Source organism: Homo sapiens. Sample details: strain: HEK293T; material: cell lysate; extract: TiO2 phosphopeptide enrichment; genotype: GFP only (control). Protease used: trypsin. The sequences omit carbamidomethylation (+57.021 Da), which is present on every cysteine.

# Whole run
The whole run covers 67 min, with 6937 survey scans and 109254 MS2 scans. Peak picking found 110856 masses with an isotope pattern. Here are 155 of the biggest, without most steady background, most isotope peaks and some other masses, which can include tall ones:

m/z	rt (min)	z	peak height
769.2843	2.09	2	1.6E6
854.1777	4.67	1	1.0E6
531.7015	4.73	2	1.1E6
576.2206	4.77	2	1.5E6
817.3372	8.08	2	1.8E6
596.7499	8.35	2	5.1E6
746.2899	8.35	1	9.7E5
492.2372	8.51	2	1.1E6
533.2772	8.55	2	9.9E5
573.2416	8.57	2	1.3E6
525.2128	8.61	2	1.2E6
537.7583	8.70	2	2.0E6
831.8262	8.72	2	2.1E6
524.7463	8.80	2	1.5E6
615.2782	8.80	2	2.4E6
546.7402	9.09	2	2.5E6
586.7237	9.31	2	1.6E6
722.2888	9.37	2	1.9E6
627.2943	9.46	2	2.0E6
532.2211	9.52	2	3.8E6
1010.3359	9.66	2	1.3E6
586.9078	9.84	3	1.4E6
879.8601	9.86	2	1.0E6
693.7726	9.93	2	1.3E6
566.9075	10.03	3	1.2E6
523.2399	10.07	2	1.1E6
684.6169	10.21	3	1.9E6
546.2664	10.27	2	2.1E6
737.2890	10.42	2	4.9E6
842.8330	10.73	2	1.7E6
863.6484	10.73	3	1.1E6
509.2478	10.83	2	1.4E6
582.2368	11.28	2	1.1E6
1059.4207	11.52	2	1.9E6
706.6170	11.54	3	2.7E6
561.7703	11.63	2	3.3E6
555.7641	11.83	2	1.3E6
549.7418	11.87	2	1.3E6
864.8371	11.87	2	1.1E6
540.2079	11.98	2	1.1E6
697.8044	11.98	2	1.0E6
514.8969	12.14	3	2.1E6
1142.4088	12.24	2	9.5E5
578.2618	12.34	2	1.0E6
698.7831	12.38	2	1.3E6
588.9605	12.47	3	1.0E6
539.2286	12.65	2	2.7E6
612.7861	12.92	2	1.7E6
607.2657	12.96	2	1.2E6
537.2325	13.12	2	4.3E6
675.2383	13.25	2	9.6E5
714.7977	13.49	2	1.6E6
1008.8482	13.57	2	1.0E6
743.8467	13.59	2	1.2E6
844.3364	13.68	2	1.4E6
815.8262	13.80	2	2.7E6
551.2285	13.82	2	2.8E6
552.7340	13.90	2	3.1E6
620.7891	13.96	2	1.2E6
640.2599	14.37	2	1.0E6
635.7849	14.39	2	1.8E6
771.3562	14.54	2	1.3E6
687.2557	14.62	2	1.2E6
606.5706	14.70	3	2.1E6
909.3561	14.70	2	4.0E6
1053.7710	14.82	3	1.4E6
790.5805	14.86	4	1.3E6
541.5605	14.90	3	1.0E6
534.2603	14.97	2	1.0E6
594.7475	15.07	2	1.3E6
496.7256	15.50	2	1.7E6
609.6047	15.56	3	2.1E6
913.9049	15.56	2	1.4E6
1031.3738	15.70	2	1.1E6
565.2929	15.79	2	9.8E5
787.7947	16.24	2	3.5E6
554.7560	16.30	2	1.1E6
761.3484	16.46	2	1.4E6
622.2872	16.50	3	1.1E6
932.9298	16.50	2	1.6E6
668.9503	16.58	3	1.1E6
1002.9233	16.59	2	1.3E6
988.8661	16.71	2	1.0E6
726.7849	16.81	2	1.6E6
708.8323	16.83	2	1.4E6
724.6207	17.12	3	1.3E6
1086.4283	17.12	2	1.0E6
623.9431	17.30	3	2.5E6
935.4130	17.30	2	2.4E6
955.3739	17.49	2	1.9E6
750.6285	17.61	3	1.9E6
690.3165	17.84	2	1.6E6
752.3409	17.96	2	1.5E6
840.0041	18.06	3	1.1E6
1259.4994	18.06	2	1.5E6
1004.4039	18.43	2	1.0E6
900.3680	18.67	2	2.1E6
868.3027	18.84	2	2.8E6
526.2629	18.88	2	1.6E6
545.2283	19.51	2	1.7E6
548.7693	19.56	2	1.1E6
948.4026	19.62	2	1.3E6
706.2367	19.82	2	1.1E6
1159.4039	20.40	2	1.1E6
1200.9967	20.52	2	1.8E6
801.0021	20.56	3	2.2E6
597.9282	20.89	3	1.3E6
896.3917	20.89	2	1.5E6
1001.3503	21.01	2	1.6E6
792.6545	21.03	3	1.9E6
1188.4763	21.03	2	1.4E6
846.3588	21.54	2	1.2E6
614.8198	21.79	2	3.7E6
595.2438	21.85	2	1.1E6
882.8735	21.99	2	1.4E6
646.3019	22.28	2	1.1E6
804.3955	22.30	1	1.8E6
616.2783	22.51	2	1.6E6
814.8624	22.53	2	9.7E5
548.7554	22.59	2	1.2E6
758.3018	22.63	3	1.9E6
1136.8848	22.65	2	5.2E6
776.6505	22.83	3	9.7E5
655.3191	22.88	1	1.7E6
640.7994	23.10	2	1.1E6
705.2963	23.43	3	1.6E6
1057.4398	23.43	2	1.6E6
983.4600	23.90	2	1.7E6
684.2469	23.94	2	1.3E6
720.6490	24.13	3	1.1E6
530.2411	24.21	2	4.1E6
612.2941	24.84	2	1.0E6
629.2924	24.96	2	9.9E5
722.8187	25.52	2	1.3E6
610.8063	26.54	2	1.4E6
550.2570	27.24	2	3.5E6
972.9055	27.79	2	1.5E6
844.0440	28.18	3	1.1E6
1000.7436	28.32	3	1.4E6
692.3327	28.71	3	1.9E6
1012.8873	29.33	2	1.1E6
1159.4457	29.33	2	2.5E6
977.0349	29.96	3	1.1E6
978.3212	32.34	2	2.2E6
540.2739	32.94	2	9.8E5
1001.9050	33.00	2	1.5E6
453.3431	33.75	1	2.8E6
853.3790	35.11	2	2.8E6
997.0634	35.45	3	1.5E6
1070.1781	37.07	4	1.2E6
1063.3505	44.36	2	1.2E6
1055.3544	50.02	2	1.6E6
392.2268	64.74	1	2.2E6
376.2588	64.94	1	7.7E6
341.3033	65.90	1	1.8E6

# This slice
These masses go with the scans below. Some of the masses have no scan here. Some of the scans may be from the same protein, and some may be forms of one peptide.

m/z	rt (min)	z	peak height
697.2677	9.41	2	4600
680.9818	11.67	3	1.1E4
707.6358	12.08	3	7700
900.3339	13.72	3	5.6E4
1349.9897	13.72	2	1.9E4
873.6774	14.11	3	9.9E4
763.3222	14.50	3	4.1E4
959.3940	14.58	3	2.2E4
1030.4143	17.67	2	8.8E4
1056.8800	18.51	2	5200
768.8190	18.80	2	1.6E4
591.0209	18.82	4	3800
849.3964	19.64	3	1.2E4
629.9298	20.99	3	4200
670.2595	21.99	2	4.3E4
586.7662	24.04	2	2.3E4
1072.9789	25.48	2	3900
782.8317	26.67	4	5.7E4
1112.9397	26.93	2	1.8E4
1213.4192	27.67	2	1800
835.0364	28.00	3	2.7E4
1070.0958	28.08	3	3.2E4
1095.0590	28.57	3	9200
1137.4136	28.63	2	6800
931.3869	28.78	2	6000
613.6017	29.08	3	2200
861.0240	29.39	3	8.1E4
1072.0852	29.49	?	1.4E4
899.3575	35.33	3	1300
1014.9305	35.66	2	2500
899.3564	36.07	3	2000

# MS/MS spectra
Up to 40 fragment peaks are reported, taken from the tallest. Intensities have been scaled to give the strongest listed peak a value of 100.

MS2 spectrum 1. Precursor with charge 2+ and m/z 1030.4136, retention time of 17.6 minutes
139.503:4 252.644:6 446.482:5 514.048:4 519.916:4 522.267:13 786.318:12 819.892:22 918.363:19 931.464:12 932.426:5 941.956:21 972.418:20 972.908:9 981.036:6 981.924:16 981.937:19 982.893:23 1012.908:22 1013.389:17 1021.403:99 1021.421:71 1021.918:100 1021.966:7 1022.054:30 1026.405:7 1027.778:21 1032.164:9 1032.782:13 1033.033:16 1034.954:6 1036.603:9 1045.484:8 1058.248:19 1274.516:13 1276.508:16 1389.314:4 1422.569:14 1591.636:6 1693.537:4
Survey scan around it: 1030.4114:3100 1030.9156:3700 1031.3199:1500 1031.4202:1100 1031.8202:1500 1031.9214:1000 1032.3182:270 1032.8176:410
Suggested sequence: EPSAYQSSTRS[Phospho]PS[Phospho]PYSR
Match probability: 15%
Other candidates: EPS[Phospho]AYQSSTRSPS[Phospho]PYSR (prob. 15%); EPSAY[Phospho]QSSTRSPS[Phospho]PYSR (prob. 15%); EPSAYQS[Phospho]STRSPS[Phospho]PYSR (prob. 5%)
The fragments leave the site open.
Labelled peaks (best match): y4 = 522.27, y6 = 786.32, prec-H2O 2+ = 1021.40, prec-NH3 2+ = 1021.92, b11 = 1274.52

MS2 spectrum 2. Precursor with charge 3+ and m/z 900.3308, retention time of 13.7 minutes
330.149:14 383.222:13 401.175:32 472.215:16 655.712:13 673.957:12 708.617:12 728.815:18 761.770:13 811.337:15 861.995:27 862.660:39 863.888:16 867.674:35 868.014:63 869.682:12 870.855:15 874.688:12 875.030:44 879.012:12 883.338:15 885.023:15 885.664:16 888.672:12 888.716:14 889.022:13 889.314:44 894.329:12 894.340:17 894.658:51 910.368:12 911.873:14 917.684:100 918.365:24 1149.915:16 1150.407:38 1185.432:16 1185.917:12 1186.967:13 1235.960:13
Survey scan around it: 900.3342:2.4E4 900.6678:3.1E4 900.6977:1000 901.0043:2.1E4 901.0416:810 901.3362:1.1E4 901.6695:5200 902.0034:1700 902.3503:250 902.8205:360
Suggested sequence: NNTAAETEDDES[Phospho]DGEDRGGGTS[Phospho]GVR
Match probability: 15%
Other candidates: NNTAAET[Phospho]EDDESDGEDRGGGTS[Phospho]GVR (prob. 15%); NNTAAET[Phospho]EDDES[Phospho]DGEDRGGGTSGVR (prob. 5%); NNTAAETEDDES[Phospho]DGEDRGGGT[Phospho]SGVR (prob. 5%)
The fragments leave the site open.
Labelled peaks (best match): b3 = 330.15, b4 = 401.18, b5 = 472.22, prec-H3PO4 3+ = 867.67, prec-H3PO4 3+ M+1 = 868.01, prec-H2O 3+ = 894.33, prec-NH3 3+ = 894.66, y21 2+ = 1149.92, y21 2+ M+1 = 1150.41, y22 2+ = 1185.43, y23-H3PO4 2+ = 1186.97, y23 2+ = 1235.96

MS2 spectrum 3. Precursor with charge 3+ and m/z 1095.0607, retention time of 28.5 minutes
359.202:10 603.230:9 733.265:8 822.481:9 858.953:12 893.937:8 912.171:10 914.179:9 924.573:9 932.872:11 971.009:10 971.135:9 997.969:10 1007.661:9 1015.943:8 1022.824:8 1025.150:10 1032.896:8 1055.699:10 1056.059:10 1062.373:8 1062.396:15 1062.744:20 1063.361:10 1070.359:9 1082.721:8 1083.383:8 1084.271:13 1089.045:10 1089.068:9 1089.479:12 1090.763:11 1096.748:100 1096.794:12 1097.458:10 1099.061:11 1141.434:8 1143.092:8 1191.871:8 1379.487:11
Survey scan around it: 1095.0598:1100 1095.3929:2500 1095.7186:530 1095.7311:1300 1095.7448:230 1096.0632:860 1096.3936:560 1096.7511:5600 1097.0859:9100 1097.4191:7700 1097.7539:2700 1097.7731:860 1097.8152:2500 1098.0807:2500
Suggested sequence: no reliable match

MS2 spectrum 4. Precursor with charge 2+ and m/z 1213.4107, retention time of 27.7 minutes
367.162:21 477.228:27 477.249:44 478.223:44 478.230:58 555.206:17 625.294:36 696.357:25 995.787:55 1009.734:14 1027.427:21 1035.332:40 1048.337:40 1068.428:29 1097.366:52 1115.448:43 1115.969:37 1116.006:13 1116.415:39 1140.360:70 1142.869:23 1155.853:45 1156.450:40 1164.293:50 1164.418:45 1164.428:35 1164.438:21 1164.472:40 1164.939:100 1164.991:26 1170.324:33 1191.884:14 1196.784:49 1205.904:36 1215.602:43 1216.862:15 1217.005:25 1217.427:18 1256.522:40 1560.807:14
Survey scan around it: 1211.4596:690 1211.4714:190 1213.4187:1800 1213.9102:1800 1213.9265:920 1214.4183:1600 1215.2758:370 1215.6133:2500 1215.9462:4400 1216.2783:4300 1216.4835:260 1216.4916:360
Suggested sequence: YAEIS[Phospho]S[Phospho]DEDNDSDEAFESSR
Match probability: 70%
Other candidates: YAEIS[Phospho]SDEDNDS[Phospho]DEAFESSR (prob. 10%); YAEISS[Phospho]DEDNDS[Phospho]DEAFESSR (prob. 5%)
The fragments leave the site open.
Labelled peaks (best match): b4 = 477.23, y4 = 478.22, y5 = 625.29, y9 = 1027.43, prec-H3PO4 2+ = 1164.43, b9 = 1170.32, y11 = 1256.52

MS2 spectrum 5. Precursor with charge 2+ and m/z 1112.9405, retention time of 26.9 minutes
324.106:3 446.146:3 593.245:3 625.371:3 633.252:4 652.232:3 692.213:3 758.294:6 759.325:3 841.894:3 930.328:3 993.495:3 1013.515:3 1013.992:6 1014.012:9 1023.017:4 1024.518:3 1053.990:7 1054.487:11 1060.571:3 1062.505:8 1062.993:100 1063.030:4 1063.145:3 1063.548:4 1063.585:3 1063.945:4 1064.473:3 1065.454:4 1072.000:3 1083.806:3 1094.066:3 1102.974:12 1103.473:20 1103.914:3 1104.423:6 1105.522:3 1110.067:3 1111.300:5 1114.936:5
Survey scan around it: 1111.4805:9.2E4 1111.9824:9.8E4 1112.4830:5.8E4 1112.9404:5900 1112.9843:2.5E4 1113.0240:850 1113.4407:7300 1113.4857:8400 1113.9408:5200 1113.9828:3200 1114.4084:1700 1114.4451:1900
Suggested sequence: QDDSPSGASYGQDYDLS[Phospho]PSR
Match probability: 45%
Other candidates: QDDSPSGASYGQDYDLSPS[Phospho]R (prob. 10%)
The fragments leave the site open.
Labelled peaks (best match): b4 = 446.15, b8 = 758.29, y9-H3PO4 = 1062.51, prec-H3PO4 2+ = 1063.95, prec-H2O 2+ = 1103.91, prec-NH3 2+ = 1104.42

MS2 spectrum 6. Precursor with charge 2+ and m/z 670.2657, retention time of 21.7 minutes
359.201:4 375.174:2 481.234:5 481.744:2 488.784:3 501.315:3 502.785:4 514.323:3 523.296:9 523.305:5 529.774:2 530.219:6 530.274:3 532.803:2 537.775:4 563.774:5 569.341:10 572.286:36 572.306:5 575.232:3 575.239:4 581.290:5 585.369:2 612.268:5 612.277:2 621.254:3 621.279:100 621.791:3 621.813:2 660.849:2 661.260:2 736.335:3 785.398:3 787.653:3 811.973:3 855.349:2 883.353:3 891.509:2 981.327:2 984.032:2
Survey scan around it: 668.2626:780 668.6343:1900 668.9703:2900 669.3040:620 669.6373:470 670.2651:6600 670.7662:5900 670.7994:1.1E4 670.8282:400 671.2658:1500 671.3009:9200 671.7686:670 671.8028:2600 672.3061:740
Suggested sequence: S[Phospho]LS[Phospho]RS[Phospho]PLPSR
Match probability: 99%
Other candidates: nothing close
Labelled peaks: y3 = 359.20, y8-H3PO4 2+ = 481.23, y8 2+ = 530.22, y9-H3PO4 2+ = 537.78, y5 = 569.34, prec-H3PO4 2+ = 621.28, prec-H2O 2+ = 661.26, y6 = 736.34, b7-H3PO4 = 883.35, b7 = 981.33

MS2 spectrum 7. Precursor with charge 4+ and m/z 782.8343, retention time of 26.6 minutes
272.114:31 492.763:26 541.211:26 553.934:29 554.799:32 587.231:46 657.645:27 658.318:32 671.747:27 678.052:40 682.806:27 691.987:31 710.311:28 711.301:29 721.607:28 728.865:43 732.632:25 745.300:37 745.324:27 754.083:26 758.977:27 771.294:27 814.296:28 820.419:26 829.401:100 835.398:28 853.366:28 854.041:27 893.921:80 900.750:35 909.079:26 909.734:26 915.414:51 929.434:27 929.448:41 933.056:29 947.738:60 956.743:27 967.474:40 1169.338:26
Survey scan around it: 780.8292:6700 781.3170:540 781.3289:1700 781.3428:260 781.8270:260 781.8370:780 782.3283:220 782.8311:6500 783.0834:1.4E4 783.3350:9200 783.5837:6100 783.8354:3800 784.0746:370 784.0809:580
Suggested sequence: GTEPSTDGETS[Phospho]EAESNYSVSEHHDTILR
Match probability: 25%
Other candidates: GTEPS[Phospho]TDGETSEAESNYSVSEHHDTILR (prob. 15%); GTEPSTDGET[Phospho]SEAESNYSVSEHHDTILR (prob. 10%); GT[Phospho]EPSTDGETSEAESNYSVSEHHDTILR (prob. 5%)
The fragments leave the site open.
Labelled peaks (best match): internal PSTDGE = 587.23, y12 2+ = 728.87, b8 = 745.30, y14 2+ = 829.40, y15 2+ = 893.92, y16 2+ = 929.43, y25 3+ = 947.74

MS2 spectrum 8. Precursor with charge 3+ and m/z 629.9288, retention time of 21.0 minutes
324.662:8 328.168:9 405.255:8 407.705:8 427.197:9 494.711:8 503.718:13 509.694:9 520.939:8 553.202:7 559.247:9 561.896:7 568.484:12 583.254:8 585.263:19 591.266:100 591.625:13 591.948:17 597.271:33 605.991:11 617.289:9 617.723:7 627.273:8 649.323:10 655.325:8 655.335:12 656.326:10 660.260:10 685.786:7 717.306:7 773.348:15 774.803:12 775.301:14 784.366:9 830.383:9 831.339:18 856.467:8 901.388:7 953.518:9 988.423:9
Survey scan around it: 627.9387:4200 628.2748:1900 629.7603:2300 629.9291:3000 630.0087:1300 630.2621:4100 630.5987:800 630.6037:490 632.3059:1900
Suggested sequence: PEILSDES[Phospho]SSDEDEKK
Match probability: 40%
Other candidates: PEILSDESS[Phospho]SDEDEKK (prob. 20%); PEILSDESSS[Phospho]DEDEKK (prob. 15%)
The fragments leave the site open.
Labelled peaks (best match): y5 2+ = 324.66, y9-H3PO4 2+ = 503.72, prec-H3PO4 3+ = 597.27, b6 = 655.33, y13 2+ = 774.80, y13 2+ M+1 = 775.30, b7 = 784.37, y14 2+ = 831.34

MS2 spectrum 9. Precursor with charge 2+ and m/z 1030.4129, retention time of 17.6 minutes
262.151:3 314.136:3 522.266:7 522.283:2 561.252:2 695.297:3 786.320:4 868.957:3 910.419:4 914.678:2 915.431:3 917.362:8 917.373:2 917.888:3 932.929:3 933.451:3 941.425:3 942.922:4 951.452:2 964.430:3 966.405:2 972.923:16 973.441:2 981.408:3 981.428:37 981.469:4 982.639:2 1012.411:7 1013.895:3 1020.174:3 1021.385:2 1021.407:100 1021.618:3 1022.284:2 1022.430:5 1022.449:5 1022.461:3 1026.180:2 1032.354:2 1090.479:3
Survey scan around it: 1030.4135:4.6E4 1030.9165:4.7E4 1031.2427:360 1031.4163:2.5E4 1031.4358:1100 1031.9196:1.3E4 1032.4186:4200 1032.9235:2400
Suggested sequence: EPSAYQSSTRS[Phospho]PS[Phospho]PYSR
Match probability: 65%
Other candidates: EPSAYQS[Phospho]STRSPS[Phospho]PYSR (prob. 5%)
The fragments leave the site open.
Labelled peaks (best match): y2 = 262.15, b3 = 314.14, y4 = 522.27, y6 = 786.32, y15 2+ = 917.36, prec-H3PO4 2+ = 981.43, prec-H2O 2+ = 1021.41, b10-NH3 = 1090.48

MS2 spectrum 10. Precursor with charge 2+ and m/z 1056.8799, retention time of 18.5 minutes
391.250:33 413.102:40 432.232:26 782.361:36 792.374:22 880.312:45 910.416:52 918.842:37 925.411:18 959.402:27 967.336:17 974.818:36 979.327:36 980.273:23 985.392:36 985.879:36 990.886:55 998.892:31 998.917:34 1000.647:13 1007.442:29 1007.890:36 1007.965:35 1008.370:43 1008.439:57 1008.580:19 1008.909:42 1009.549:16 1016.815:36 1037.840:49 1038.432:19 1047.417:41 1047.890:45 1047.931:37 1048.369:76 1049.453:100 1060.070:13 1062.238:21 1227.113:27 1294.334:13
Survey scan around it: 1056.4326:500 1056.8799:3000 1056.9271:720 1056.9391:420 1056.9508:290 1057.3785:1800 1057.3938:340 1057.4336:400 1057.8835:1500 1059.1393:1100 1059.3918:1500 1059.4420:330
Suggested sequence: not identified

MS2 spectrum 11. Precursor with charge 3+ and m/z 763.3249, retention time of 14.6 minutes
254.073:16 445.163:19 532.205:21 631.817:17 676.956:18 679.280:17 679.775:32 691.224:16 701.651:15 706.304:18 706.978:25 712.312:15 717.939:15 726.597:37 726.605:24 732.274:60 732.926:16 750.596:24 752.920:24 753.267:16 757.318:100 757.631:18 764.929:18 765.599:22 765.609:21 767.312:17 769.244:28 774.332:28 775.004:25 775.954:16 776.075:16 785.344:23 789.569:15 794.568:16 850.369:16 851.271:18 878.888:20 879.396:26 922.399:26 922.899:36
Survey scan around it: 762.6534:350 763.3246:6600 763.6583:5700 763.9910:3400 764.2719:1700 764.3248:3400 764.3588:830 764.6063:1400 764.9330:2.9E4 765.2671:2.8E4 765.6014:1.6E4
Suggested sequence: DGSGGASGTLQPSSGGGSSNS[Phospho]RER
Match probability: 15%
Other candidates: DGSGGASGTLQPSSGGGSS[Phospho]NSRER (prob. 10%); DGSGGASGTLQPSSGGGS[Phospho]SNSRER (prob. 10%); DGSGGASGTLQPSS[Phospho]GGGSSNSRER (prob. 10%)
The fragments leave the site open.
Labelled peaks (best match): b6 = 445.16, b7 = 532.21, y13 2+ = 679.28, prec-H2O 3+ = 757.32, b10-H2O = 785.34, y16 2+ = 850.37, y17 2+ = 878.89, y17 2+ M+1 = 879.40, y18 2+ = 922.40, y18 2+ M+1 = 922.90

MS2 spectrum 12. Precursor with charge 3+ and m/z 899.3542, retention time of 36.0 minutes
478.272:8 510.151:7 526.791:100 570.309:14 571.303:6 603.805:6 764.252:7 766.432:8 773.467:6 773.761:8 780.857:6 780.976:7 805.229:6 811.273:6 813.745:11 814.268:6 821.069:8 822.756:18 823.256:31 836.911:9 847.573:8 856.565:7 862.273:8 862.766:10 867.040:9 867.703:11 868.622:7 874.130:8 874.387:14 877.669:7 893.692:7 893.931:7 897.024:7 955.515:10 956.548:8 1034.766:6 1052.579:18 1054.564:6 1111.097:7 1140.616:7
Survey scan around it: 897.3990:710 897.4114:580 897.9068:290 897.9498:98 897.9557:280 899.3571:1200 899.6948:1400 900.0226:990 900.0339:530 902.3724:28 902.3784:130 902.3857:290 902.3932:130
Suggested sequence: NRS[Phospho]PSDS[Phospho]DMEDYSPPPSLSEVAR
Match probability: 20%
Other candidates: NRS[Phospho]PS[Phospho]DSDMEDYSPPPSLSEVAR (prob. 20%); NRSPS[Phospho]DS[Phospho]DMEDYSPPPSLSEVAR (prob. 5%)
The fragments leave the site open.
Labelled peaks (best match): y9 2+ = 478.27, b8 2+ = 510.15, y10 2+ = 526.79, y11 2+ = 570.31, b13-H3PO4 2+ = 773.76, b13-H2O 2+ = 813.75, b13 2+ = 822.76, b13 2+ M+1 = 823.26, b14-H2O 2+ = 862.27, b14-NH3 2+ = 862.77, prec-NH3 3+ = 893.69, y9 = 955.52, y10 = 1052.58

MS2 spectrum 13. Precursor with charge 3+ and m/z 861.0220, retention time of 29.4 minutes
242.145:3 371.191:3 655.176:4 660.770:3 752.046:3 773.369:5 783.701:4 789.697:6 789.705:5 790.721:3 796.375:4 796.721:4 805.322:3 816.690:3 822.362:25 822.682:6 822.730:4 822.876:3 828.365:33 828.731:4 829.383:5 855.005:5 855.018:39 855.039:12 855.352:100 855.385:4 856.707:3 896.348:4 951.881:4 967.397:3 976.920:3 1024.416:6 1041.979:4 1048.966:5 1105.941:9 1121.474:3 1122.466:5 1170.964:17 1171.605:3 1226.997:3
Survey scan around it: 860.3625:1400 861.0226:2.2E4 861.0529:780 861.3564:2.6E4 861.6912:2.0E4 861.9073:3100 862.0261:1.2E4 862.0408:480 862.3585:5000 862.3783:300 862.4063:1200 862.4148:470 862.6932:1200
Suggested sequence: QLEYQQLEDDKLS[Phospho]QKSS[Phospho]S[Phospho]SK
Match probability: 15%
Other candidates: QLEYQQLEDDKLS[Phospho]QKS[Phospho]SS[Phospho]SK (prob. 15%); QLEYQQLEDDKLS[Phospho]QKSS[Phospho]SS[Phospho]K (prob. 15%); QLEYQQLEDDKLS[Phospho]QKS[Phospho]SSS[Phospho]K (prob. 15%)
The fragments leave the site open.
Labelled peaks (best match): b3 = 371.19, y5 = 655.18, prec-H3PO4 3+ = 828.37, prec-H2O 3+ = 855.02, prec-NH3 3+ = 855.35, y14 2+ = 896.35, y16 2+ = 1024.42, b17-H3PO4 2+ = 1041.98, y17 2+ = 1105.94, y18-H3PO4 2+ = 1121.47, y19 2+ = 1227.00

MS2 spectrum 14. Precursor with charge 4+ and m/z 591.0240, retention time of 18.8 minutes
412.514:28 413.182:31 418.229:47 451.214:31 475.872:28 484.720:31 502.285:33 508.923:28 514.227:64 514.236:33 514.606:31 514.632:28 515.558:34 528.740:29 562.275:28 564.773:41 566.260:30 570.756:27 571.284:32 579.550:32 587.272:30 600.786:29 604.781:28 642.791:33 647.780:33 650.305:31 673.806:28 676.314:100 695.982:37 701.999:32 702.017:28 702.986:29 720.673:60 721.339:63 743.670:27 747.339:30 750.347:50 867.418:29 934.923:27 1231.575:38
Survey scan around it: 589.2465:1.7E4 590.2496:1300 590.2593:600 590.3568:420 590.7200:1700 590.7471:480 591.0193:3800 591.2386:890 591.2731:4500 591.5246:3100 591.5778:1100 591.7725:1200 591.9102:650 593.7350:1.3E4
Suggested sequence: NS[Phospho]GPQGPRRTPTMPQEEAAEK
Match probability: 50%
Other candidates: NSGPQGPRRT[Phospho]PTMPQEEAAEK (prob. 35%); NSGPQGPRRTPT[Phospho]MPQEEAAEK (prob. 5%)
The fragments leave the site open.
Labelled peaks (best match): y4 = 418.23, y8 2+ = 451.21, b10 2+ = 566.26, y6 = 676.31, b19 3+ = 695.98

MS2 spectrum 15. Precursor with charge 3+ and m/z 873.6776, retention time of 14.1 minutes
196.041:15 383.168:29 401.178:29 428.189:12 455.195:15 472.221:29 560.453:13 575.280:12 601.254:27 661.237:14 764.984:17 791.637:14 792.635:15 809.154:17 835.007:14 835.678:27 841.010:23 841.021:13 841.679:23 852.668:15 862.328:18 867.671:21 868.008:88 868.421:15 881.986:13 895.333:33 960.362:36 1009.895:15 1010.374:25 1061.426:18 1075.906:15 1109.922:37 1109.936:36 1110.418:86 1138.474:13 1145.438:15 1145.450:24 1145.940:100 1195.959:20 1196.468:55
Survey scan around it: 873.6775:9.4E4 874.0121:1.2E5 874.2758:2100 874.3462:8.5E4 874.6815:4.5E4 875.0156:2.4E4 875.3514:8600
Suggested sequence: NNTAAETEDDESDGEDRGGGTS[Phospho]GVR
Match probability: 45%
Other candidates: NNTAAETEDDES[Phospho]DGEDRGGGTSGVR (prob. 20%); NNTAAETEDDESDGEDRGGGT[Phospho]SGVR (prob. 20%); NNTAAET[Phospho]EDDESDGEDRGGGTSGVR (prob. 5%)
The fragments leave the site open.
Labelled peaks (best match): b4-H2O = 383.17, b4 = 401.18, b5-NH3 = 455.20, b5 = 472.22, b6 = 601.25, prec-H3PO4 3+ = 841.01, prec-H2O 3+ = 867.67, prec-NH3 3+ = 868.01, y19 2+ = 1009.90, b21 2+ = 1061.43, y21 2+ = 1109.92, y21 2+ M+1 = 1110.42, y22 2+ = 1145.44, y23 2+ = 1195.96, y23 2+ M+1 = 1196.47

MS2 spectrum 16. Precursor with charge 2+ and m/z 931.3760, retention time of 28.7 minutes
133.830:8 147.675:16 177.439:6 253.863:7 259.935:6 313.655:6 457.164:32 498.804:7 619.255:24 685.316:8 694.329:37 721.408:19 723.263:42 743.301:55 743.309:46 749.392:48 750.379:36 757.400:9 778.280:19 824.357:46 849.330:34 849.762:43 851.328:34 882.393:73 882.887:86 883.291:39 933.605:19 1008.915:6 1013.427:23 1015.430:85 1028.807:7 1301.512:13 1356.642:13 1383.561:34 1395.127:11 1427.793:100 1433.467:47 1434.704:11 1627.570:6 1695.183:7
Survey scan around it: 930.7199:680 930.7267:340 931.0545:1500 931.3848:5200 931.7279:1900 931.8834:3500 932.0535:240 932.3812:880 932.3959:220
Suggested sequence: FNDPSGCAPS[Phospho]PGAYDVK
Match probability: 90%
Other candidates: nothing close
Labelled peaks: b4-NH3 = 457.16, y14-H3PO4 2+ = 694.33, y14 2+ = 743.31, y7 = 749.39, b7 = 778.28, b8 = 849.33, prec-H3PO4 2+ = 882.39, prec-H3PO4 2+ M+1 = 882.89, y9 = 1013.43, y12 = 1301.51

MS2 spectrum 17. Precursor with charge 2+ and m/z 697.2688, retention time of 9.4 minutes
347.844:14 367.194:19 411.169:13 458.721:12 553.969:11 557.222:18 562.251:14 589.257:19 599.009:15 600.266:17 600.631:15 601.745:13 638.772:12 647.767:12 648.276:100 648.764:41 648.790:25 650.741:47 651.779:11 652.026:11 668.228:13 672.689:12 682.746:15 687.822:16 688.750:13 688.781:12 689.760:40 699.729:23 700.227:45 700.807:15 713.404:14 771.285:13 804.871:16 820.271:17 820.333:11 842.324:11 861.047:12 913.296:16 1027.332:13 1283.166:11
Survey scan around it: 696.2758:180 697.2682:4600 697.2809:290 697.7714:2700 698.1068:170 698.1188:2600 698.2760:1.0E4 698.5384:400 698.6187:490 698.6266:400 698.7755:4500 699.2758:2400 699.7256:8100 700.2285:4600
Suggested sequence: RS[Phospho]NEETDDYGK
Match probability: 40%
Other candidates: RSNEET[Phospho]DDYGK (prob. 20%)
The fragments leave the site open.
Labelled peaks (best match): y3 = 367.19, prec-H3PO4 2+ = 648.28, prec-NH3 2+ = 688.75, b8 = 1027.33

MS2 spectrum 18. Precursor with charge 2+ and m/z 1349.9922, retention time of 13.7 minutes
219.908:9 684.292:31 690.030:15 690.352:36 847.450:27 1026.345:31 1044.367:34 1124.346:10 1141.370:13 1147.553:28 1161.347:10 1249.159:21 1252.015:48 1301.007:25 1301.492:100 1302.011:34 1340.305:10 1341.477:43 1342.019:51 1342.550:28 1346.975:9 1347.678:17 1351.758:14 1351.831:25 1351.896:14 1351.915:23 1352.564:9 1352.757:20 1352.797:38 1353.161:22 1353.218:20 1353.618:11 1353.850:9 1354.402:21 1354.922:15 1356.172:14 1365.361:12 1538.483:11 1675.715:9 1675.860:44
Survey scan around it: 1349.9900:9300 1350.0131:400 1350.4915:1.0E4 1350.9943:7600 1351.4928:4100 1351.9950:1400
Suggested sequence: NNT[Phospho]AAETEDDES[Phospho]DGEDRGGGTSGVR
Match probability: 30%
Other candidates: NNTAAET[Phospho]EDDES[Phospho]DGEDRGGGTSGVR (prob. 25%)
The fragments leave the site open.
Labelled peaks (best match): b7-H3PO4 = 684.29, y8 = 690.35, b9 = 1026.35, b10-NH3 = 1124.35, b10 = 1141.37, y12 = 1147.55, prec-H3PO4 2+ = 1301.01, prec-NH3 2+ = 1341.48

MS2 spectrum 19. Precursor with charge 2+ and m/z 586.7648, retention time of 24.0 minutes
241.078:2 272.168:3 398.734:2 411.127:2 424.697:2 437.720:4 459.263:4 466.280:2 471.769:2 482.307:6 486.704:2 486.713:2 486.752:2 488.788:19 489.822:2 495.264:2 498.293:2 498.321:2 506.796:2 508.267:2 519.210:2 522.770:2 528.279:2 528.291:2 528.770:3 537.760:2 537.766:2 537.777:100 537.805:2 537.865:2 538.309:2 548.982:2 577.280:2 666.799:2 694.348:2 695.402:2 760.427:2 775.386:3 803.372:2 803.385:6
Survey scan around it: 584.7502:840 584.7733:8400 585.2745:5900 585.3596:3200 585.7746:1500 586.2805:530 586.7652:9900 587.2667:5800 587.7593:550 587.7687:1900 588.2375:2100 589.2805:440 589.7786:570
Suggested sequence: SLS[Phospho]RS[Phospho]PLPR
Match probability: 85%
Other candidates: nothing close
Labelled peaks: y2 = 272.17, y7-H3PO4 2+ = 437.72, y4 = 482.31, y7 2+ = 486.70, prec-H3PO4 2+ = 537.78, b7-H3PO4 = 803.39

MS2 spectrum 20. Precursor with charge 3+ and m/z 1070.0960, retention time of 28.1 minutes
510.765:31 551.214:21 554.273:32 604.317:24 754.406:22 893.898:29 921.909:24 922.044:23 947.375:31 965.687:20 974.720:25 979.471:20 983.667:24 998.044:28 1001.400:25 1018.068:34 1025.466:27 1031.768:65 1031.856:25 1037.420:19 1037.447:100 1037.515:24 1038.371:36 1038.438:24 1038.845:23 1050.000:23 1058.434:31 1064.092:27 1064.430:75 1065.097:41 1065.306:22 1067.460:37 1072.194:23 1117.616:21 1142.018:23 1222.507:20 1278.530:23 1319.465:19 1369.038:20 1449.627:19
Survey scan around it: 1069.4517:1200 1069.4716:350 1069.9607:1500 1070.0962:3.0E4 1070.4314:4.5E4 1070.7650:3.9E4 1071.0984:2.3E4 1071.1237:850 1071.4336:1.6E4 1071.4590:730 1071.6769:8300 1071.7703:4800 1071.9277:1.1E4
Suggested sequence: unidentified

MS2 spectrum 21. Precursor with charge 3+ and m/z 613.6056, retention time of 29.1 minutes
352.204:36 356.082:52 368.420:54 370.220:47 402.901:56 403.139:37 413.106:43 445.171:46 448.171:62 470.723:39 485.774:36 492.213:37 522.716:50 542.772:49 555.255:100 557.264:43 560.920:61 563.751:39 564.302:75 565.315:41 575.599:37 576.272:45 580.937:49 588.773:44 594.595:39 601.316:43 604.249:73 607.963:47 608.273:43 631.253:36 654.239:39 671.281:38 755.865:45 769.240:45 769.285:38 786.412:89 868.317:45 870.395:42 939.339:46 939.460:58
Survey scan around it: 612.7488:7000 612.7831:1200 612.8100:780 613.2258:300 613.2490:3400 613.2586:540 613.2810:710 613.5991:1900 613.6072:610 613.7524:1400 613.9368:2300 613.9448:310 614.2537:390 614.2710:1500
Suggested sequence: TES[Phospho]NQEVANPEHYIK
Match probability: 80%
Other candidates: T[Phospho]ESNQEVANPEHYIK (prob. 5%)
The fragments leave the site open.
Labelled peaks (best match): prec-H3PO4 3+ = 580.94, y13-H3PO4 2+ = 755.87, b6 = 769.24, y6 = 786.41, b7 = 868.32, b8 = 939.34

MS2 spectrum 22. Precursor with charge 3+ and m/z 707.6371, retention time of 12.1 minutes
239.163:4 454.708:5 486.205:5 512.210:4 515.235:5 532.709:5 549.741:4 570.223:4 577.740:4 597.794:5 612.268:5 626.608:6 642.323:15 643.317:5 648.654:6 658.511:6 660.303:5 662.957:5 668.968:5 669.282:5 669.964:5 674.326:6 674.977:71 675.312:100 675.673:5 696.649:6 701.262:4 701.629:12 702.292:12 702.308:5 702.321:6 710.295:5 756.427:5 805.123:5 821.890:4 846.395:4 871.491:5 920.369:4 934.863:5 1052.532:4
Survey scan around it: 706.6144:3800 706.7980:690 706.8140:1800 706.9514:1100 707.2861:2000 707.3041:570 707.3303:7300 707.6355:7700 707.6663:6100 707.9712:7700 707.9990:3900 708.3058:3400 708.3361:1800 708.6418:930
Suggested sequence: VRPSSDLNNS[Phospho]TGQS[Phospho]PHHK
Match probability: 45%
Other candidates: VRPSSDLNNST[Phospho]GQS[Phospho]PHHK (prob. 10%)
The fragments leave the site open.
Labelled peaks (best match): y8 2+ = 486.21, y10-H3PO4 2+ = 577.74, b6 = 642.32, prec-H3PO4 3+ = 674.98, prec-H3PO4 3+ M+1 = 675.31, prec-H2O 3+ = 701.63, b13-NH3 2+ = 710.30, b10-H3PO4 = 1052.53

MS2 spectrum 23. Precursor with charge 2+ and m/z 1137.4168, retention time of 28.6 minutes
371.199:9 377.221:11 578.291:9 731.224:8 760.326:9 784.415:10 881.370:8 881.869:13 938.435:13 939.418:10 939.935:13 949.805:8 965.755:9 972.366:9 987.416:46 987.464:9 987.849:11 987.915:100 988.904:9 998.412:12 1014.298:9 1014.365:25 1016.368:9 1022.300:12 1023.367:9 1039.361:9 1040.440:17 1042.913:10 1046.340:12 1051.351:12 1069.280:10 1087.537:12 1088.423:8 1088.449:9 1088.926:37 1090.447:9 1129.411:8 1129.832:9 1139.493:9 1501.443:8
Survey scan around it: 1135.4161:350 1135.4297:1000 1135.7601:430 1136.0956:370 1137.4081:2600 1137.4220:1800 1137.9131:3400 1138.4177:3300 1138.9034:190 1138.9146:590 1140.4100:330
Suggested sequence: RVDSDS[Phospho]DS[Phospho]DSEDDINSVMK
Match probability: 15%
Other candidates: RVDS[Phospho]DS[Phospho]DSDSEDDINSVMK (prob. 15%); RVDS[Phospho]DSDS[Phospho]DSEDDINSVMK (prob. 10%); RVDSDSDS[Phospho]DS[Phospho]EDDINSVMK (prob. 5%)
The fragments leave the site open.
Labelled peaks (best match): b3 = 371.20, y3 = 377.22, y5 = 578.29, b8 = 1022.30, prec-H3PO4 2+ = 1088.42

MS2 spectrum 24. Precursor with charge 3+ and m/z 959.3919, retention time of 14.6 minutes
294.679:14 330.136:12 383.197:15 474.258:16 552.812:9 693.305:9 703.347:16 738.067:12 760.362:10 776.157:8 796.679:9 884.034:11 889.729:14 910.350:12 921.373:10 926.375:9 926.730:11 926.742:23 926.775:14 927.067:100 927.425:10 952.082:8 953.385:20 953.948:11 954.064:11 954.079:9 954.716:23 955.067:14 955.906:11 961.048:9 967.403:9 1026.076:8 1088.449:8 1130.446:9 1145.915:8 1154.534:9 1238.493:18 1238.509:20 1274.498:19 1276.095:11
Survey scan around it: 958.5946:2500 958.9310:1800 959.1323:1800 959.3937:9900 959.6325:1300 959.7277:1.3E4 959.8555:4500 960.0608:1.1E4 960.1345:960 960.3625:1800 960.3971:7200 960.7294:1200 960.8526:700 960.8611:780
Suggested sequence: NNTAAETEDDES[Phospho]DGEDRGGGTSGSLRR
Match probability: 35%
Other candidates: NNTAAET[Phospho]EDDESDGEDRGGGTSGSLRR (prob. 15%)
The fragments leave the site open.
Labelled peaks (best match): y5 2+ = 294.68, b3 = 330.14, y10 2+ = 474.26, y15 2+ = 760.36, y26 3+ = 921.37, prec-H3PO4 3+ = 926.73, prec-H2O 3+ = 953.39, y23 2+ = 1238.49

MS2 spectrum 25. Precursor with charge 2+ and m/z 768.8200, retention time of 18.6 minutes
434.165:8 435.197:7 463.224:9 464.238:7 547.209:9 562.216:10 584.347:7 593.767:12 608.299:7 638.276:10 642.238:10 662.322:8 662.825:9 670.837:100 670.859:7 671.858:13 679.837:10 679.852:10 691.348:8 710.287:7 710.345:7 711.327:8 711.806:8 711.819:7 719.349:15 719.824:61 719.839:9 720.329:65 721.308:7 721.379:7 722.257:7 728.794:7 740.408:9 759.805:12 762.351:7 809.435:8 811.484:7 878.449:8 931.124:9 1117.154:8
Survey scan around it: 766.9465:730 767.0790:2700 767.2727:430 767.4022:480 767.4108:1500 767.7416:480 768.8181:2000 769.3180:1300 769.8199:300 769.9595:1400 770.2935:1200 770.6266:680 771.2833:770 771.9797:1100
Suggested sequence: GLQDGLRS[Phospho]S[Phospho]SNSR
Match probability: 45%
Other candidates: GLQDGLRS[Phospho]SS[Phospho]NSR (prob. 10%); GLQDGLRS[Phospho]SSNS[Phospho]R (prob. 10%); GLQDGLRSS[Phospho]SNS[Phospho]R (prob. 5%)
The fragments leave the site open.
Labelled peaks (best match): y4 = 463.22, y9 2+ = 562.22, prec-H3PO4 2+ = 719.82, prec-H3PO4 2+ M+1 = 720.33, b7 = 740.41, prec-H2O 2+ = 759.81, b8-H3PO4 = 809.44

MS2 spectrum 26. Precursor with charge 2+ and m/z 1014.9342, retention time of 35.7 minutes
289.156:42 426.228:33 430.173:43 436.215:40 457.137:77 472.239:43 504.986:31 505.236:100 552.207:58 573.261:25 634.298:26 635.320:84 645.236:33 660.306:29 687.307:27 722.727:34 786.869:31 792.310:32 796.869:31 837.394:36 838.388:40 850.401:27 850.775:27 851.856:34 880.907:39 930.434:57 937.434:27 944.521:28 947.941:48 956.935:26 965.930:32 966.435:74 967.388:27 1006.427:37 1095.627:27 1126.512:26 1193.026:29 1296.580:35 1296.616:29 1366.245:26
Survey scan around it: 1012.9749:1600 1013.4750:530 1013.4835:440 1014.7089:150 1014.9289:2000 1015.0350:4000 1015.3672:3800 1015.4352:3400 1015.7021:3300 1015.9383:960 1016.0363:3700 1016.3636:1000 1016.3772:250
Suggested sequence: S[Phospho]TSTLYSQFQTAESENR
Match probability: 65%
Other candidates: STS[Phospho]TLYSQFQTAESENR (prob. 15%); ST[Phospho]STLYSQFQTAESENR (prob. 15%)
The fragments leave the site open.
Labelled peaks (best match): y2 = 289.16, b4 = 457.14, b5-H3PO4 = 472.24, y4 = 505.24, b5-H2O = 552.21, y6-H2O = 687.31, y13 2+ = 786.87, y14 2+ = 837.39, b8-H3PO4 = 850.40, y15 2+ = 880.91, prec-H3PO4 2+ = 965.93, prec-H3PO4 2+ M+1 = 966.44, prec-NH3 2+ = 1006.43, y11 = 1296.58

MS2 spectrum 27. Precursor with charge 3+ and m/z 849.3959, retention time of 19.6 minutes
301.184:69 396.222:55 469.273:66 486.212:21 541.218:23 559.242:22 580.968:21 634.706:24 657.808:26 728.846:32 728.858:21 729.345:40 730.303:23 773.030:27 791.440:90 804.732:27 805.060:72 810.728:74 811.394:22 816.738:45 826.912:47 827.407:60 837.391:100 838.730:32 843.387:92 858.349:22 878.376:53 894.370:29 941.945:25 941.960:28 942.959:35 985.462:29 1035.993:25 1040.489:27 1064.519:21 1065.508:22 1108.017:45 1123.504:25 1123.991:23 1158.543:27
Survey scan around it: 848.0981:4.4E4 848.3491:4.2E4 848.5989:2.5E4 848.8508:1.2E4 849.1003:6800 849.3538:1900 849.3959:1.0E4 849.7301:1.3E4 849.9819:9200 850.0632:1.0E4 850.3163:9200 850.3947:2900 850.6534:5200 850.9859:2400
Suggested sequence: ETTSGTSTEPVKN[Deamidated]SS[Phospho]PAPPQPAPGK
Match probability: 65%
Other candidates: nothing close
Labelled peaks: y3 = 301.18, y8 2+ = 396.22, y5 = 469.27, b6-H2O = 559.24, y14 2+ = 728.85, y14 2+ M+1 = 729.35, y8 = 791.44, prec-H3PO4 3+ = 816.74, y16 2+ = 826.91, y16 2+ M+1 = 827.41, prec-H2O 3+ = 843.39, b17 2+ = 878.38, b9 = 894.37, y18 2+ = 941.95, y19 2+ = 985.46, y20 2+ = 1035.99, y21 2+ = 1064.52, y22 2+ = 1108.02, b22 2+ = 1123.50, y23 2+ = 1158.54

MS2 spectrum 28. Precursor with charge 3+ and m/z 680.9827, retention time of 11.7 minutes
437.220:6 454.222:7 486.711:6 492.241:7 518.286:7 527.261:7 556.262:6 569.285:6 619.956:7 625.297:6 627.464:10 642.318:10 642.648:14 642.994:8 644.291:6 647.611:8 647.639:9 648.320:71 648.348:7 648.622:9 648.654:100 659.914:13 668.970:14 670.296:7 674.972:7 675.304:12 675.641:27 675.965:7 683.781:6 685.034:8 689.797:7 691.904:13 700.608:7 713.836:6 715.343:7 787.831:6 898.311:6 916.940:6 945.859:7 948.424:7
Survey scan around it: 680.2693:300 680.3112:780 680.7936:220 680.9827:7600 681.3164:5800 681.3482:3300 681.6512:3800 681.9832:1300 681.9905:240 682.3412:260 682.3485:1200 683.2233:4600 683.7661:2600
Suggested sequence: VRPSSDLNNSTGQS[Phospho]PHHK
Match probability: 50%
Other candidates: nothing close
Labelled peaks: y8-H3PO4 2+ = 437.22, b9 2+ = 492.24, y4 = 518.29, b10-NH3 2+ = 527.26, b6-NH3 = 625.30, b6 = 642.32, prec-H3PO4 3+ = 648.32, prec-H3PO4 3+ M+1 = 648.65, prec-H2O 3+ = 674.97, prec-NH3 3+ = 675.30, prec-NH3 3+ M+1 = 675.64

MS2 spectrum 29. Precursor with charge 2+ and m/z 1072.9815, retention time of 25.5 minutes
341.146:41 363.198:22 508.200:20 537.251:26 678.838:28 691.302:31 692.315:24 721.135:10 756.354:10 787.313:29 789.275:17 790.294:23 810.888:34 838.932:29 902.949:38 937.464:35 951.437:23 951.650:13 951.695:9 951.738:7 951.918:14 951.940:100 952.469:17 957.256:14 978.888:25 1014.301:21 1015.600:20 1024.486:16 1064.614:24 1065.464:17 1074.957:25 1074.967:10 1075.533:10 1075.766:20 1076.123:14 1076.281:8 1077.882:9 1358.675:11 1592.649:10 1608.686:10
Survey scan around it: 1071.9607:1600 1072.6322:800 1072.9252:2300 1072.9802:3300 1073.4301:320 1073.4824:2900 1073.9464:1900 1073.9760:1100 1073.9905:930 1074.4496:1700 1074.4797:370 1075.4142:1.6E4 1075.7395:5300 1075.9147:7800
Suggested sequence: DQPPSPS[Phospho]PPPQSEALSSTSR
Match probability: 60%
Other candidates: DQPPS[Phospho]PSPPPQSEALSSTSR (prob. 25%)
The fragments leave the site open.
Labelled peaks (best match): b3 = 341.15, y3 = 363.20, b5-NH3 = 508.20, y13 2+ = 678.84, b7-H3PO4 = 691.30, b7 = 789.28, y9 = 937.46, y18 2+ = 951.44, b15 = 1608.69

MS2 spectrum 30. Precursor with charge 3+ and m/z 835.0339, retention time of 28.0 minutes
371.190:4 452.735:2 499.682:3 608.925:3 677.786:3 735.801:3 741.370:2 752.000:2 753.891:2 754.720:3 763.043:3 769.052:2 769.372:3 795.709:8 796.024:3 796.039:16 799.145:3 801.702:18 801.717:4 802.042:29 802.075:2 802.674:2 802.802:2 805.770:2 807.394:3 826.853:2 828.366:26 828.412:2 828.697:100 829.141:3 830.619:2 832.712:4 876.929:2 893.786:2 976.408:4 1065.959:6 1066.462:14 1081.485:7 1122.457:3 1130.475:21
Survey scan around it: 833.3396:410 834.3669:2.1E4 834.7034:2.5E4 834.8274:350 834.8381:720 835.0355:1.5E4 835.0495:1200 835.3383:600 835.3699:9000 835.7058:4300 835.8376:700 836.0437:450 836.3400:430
Suggested sequence: QLEYQQLEDDKLS[Phospho]QKS[Phospho]SSSK at M+2
Match probability: 5%
Other candidates: QLEYQQLEDDKLS[Phospho]QKSS[Phospho]SSK at M+2 (prob. 5%); QLEYQQLEDDKLS[Phospho]QKSSSS[Phospho]K at M+2 (prob. 5%); QLEYQQLEDDKLS[Phospho]QKSSS[Phospho]SK at M+2 (prob. 5%)
The fragments leave the site open.
Labelled peaks (best match): b3 = 371.19, y8 2+ = 499.68, y11 2+ = 677.79, prec-H3PO4 3+ = 801.70, prec-H3PO4 3+ M+1 = 802.04, prec-H2O 3+ = 828.37, prec-NH3 3+ = 828.70, y17 2+ = 1065.96, y17 2+ M+1 = 1066.46, y18-H3PO4 2+ = 1081.49, y18 2+ = 1130.48

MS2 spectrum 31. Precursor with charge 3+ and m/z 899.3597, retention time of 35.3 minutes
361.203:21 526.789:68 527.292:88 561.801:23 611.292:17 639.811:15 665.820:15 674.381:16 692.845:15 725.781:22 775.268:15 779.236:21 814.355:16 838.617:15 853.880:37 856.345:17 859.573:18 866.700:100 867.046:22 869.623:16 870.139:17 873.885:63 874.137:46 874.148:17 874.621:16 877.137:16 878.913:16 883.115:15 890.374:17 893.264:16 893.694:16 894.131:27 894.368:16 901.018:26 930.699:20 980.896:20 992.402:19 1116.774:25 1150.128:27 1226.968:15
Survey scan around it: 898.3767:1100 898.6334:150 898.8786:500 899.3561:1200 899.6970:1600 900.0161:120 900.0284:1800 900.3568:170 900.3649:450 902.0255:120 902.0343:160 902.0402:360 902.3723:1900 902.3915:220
Suggested sequence: NRS[Phospho]PSDS[Phospho]DMEDYSPPPSLSEVAR
Match probability: 15%
Other candidates: NRS[Phospho]PS[Phospho]DSDMEDYSPPPSLSEVAR (prob. 10%); NRS[Phospho]PSDSDMEDY[Phospho]SPPPSLSEVAR (prob. 10%); NRS[Phospho]PSDSDMEDYS[Phospho]PPPSLSEVAR (prob. 5%)
The fragments leave the site open.
Labelled peaks (best match): y10 2+ = 526.79, y10 2+ M+1 = 527.29, y11-NH3 2+ = 561.80, y6 = 674.38, b12 2+ = 779.24, prec-H3PO4 3+ = 866.70, prec-NH3 3+ = 893.69

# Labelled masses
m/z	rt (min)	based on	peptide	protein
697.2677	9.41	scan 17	RS[Phospho]NEETDDYGK (only a guess)	CDK12, if the peptide is right
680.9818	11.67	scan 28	VRPSSDLNNSTGQS[Phospho]PHHK (uncertain)	MARK3, if the peptide is right
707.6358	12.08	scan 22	VRPSSDLNNS[Phospho]TGQS[Phospho]PHHK (only a guess)	MARK3, if the peptide is right
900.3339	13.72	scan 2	NNTAAETEDDES[Phospho]DGEDRGGGTS[Phospho]GVR (only a guess)	a variant or close relative of NIPBL, if the peptide is right
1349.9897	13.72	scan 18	NNT[Phospho]AAETEDDES[Phospho]DGEDRGGGTSGVR (only a guess)	a variant or close relative of NIPBL, if the peptide is right
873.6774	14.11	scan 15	NNTAAETEDDESDGEDRGGGTS[Phospho]GVR (site uncertain)	a variant or close relative of NIPBL
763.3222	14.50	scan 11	DGSGGASGTLQPSSGGGSSNS[Phospho]RER (only a guess)	CDK12, if the peptide is right
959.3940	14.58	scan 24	NNTAAETEDDES[Phospho]DGEDRGGGTSGSLRR (only a guess)	NIPBL, if the peptide is right
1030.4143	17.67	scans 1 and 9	EPSAYQSSTRS[Phospho]PS[Phospho]PYSR (uncertain)	CDK12, if the peptide is right
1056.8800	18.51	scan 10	unlabelled	-
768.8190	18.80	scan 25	GLQDGLRS[Phospho]S[Phospho]SNSR (only a guess)	GNL1, if the peptide is right
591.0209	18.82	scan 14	NS[Phospho]GPQGPRRTPTMPQEEAAEK (site uncertain)	a variant or close relative of CDK12
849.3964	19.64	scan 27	ETTSGTSTEPVKN[Deamidated]SS[Phospho]PAPPQPAPGK (uncertain)	CDK12, if the peptide is right
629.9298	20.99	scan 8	PEILSDES[Phospho]SSDEDEKK (only a guess)	DEK, if the peptide is right
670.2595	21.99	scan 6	S[Phospho]LS[Phospho]RS[Phospho]PLPSR	CDK12
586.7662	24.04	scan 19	SLS[Phospho]RS[Phospho]PLPR	a variant or close relative of CDK12
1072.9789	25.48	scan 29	DQPPSPS[Phospho]PPPQSEALSSTSR (site uncertain)	MON1B
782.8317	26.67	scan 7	GTEPSTDGETS[Phospho]EAESNYSVSEHHDTILR (only a guess)	DNTTIP2, if the peptide is right
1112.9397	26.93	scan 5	QDDSPSGASYGQDYDLS[Phospho]PSR (only a guess)	CDK12, if the peptide is right
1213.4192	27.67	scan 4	YAEIS[Phospho]S[Phospho]DEDNDSDEAFESSR (site uncertain)	NIPBL
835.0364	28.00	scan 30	QLEYQQLEDDKLS[Phospho]QKS[Phospho]SSSK at M+2 (only a guess)	EPB41L3, if the peptide is right
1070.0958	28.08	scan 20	unlabelled	-
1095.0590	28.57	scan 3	unlabelled	-
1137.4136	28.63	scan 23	RVDSDS[Phospho]DS[Phospho]DSEDDINSVMK (only a guess)	NIPBL, if the peptide is right
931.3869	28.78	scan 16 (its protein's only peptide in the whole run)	FNDPSGCAPS[Phospho]PGAYDVK	HMMR (rests on one peptide)
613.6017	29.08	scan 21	TES[Phospho]NQEVANPEHYIK (site uncertain)	EIF4E
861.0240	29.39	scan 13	QLEYQQLEDDKLS[Phospho]QKSS[Phospho]S[Phospho]SK (only a guess)	EPB41L3, if the peptide is right
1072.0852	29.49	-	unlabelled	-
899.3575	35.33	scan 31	NRS[Phospho]PSDS[Phospho]DMEDYSPPPSLSEVAR (only a guess)	NIPBL, if the peptide is right
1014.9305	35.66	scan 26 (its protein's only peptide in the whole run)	S[Phospho]TSTLYSQFQTAESENR (site uncertain)	SBF1 (rests on one peptide)
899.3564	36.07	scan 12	NRS[Phospho]PSDS[Phospho]DMEDYSPPPSLSEVAR (only a guess)	NIPBL, if the peptide is right

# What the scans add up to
- Scans 4 and 15: 2 peptides of Nipped-B-like protein (NIPBL, Q6KC79) or of its close relatives. Scans 2, 12, 18, 23, 24 and 31 may belong here too.
- Scans 6, 14 and 19: 3 peptides of Cyclin-dependent kinase 12 (CDK12, Q9NYV4) or of its close relatives. Scans 1, 5, 9, 11, 17 and 27 may belong here too.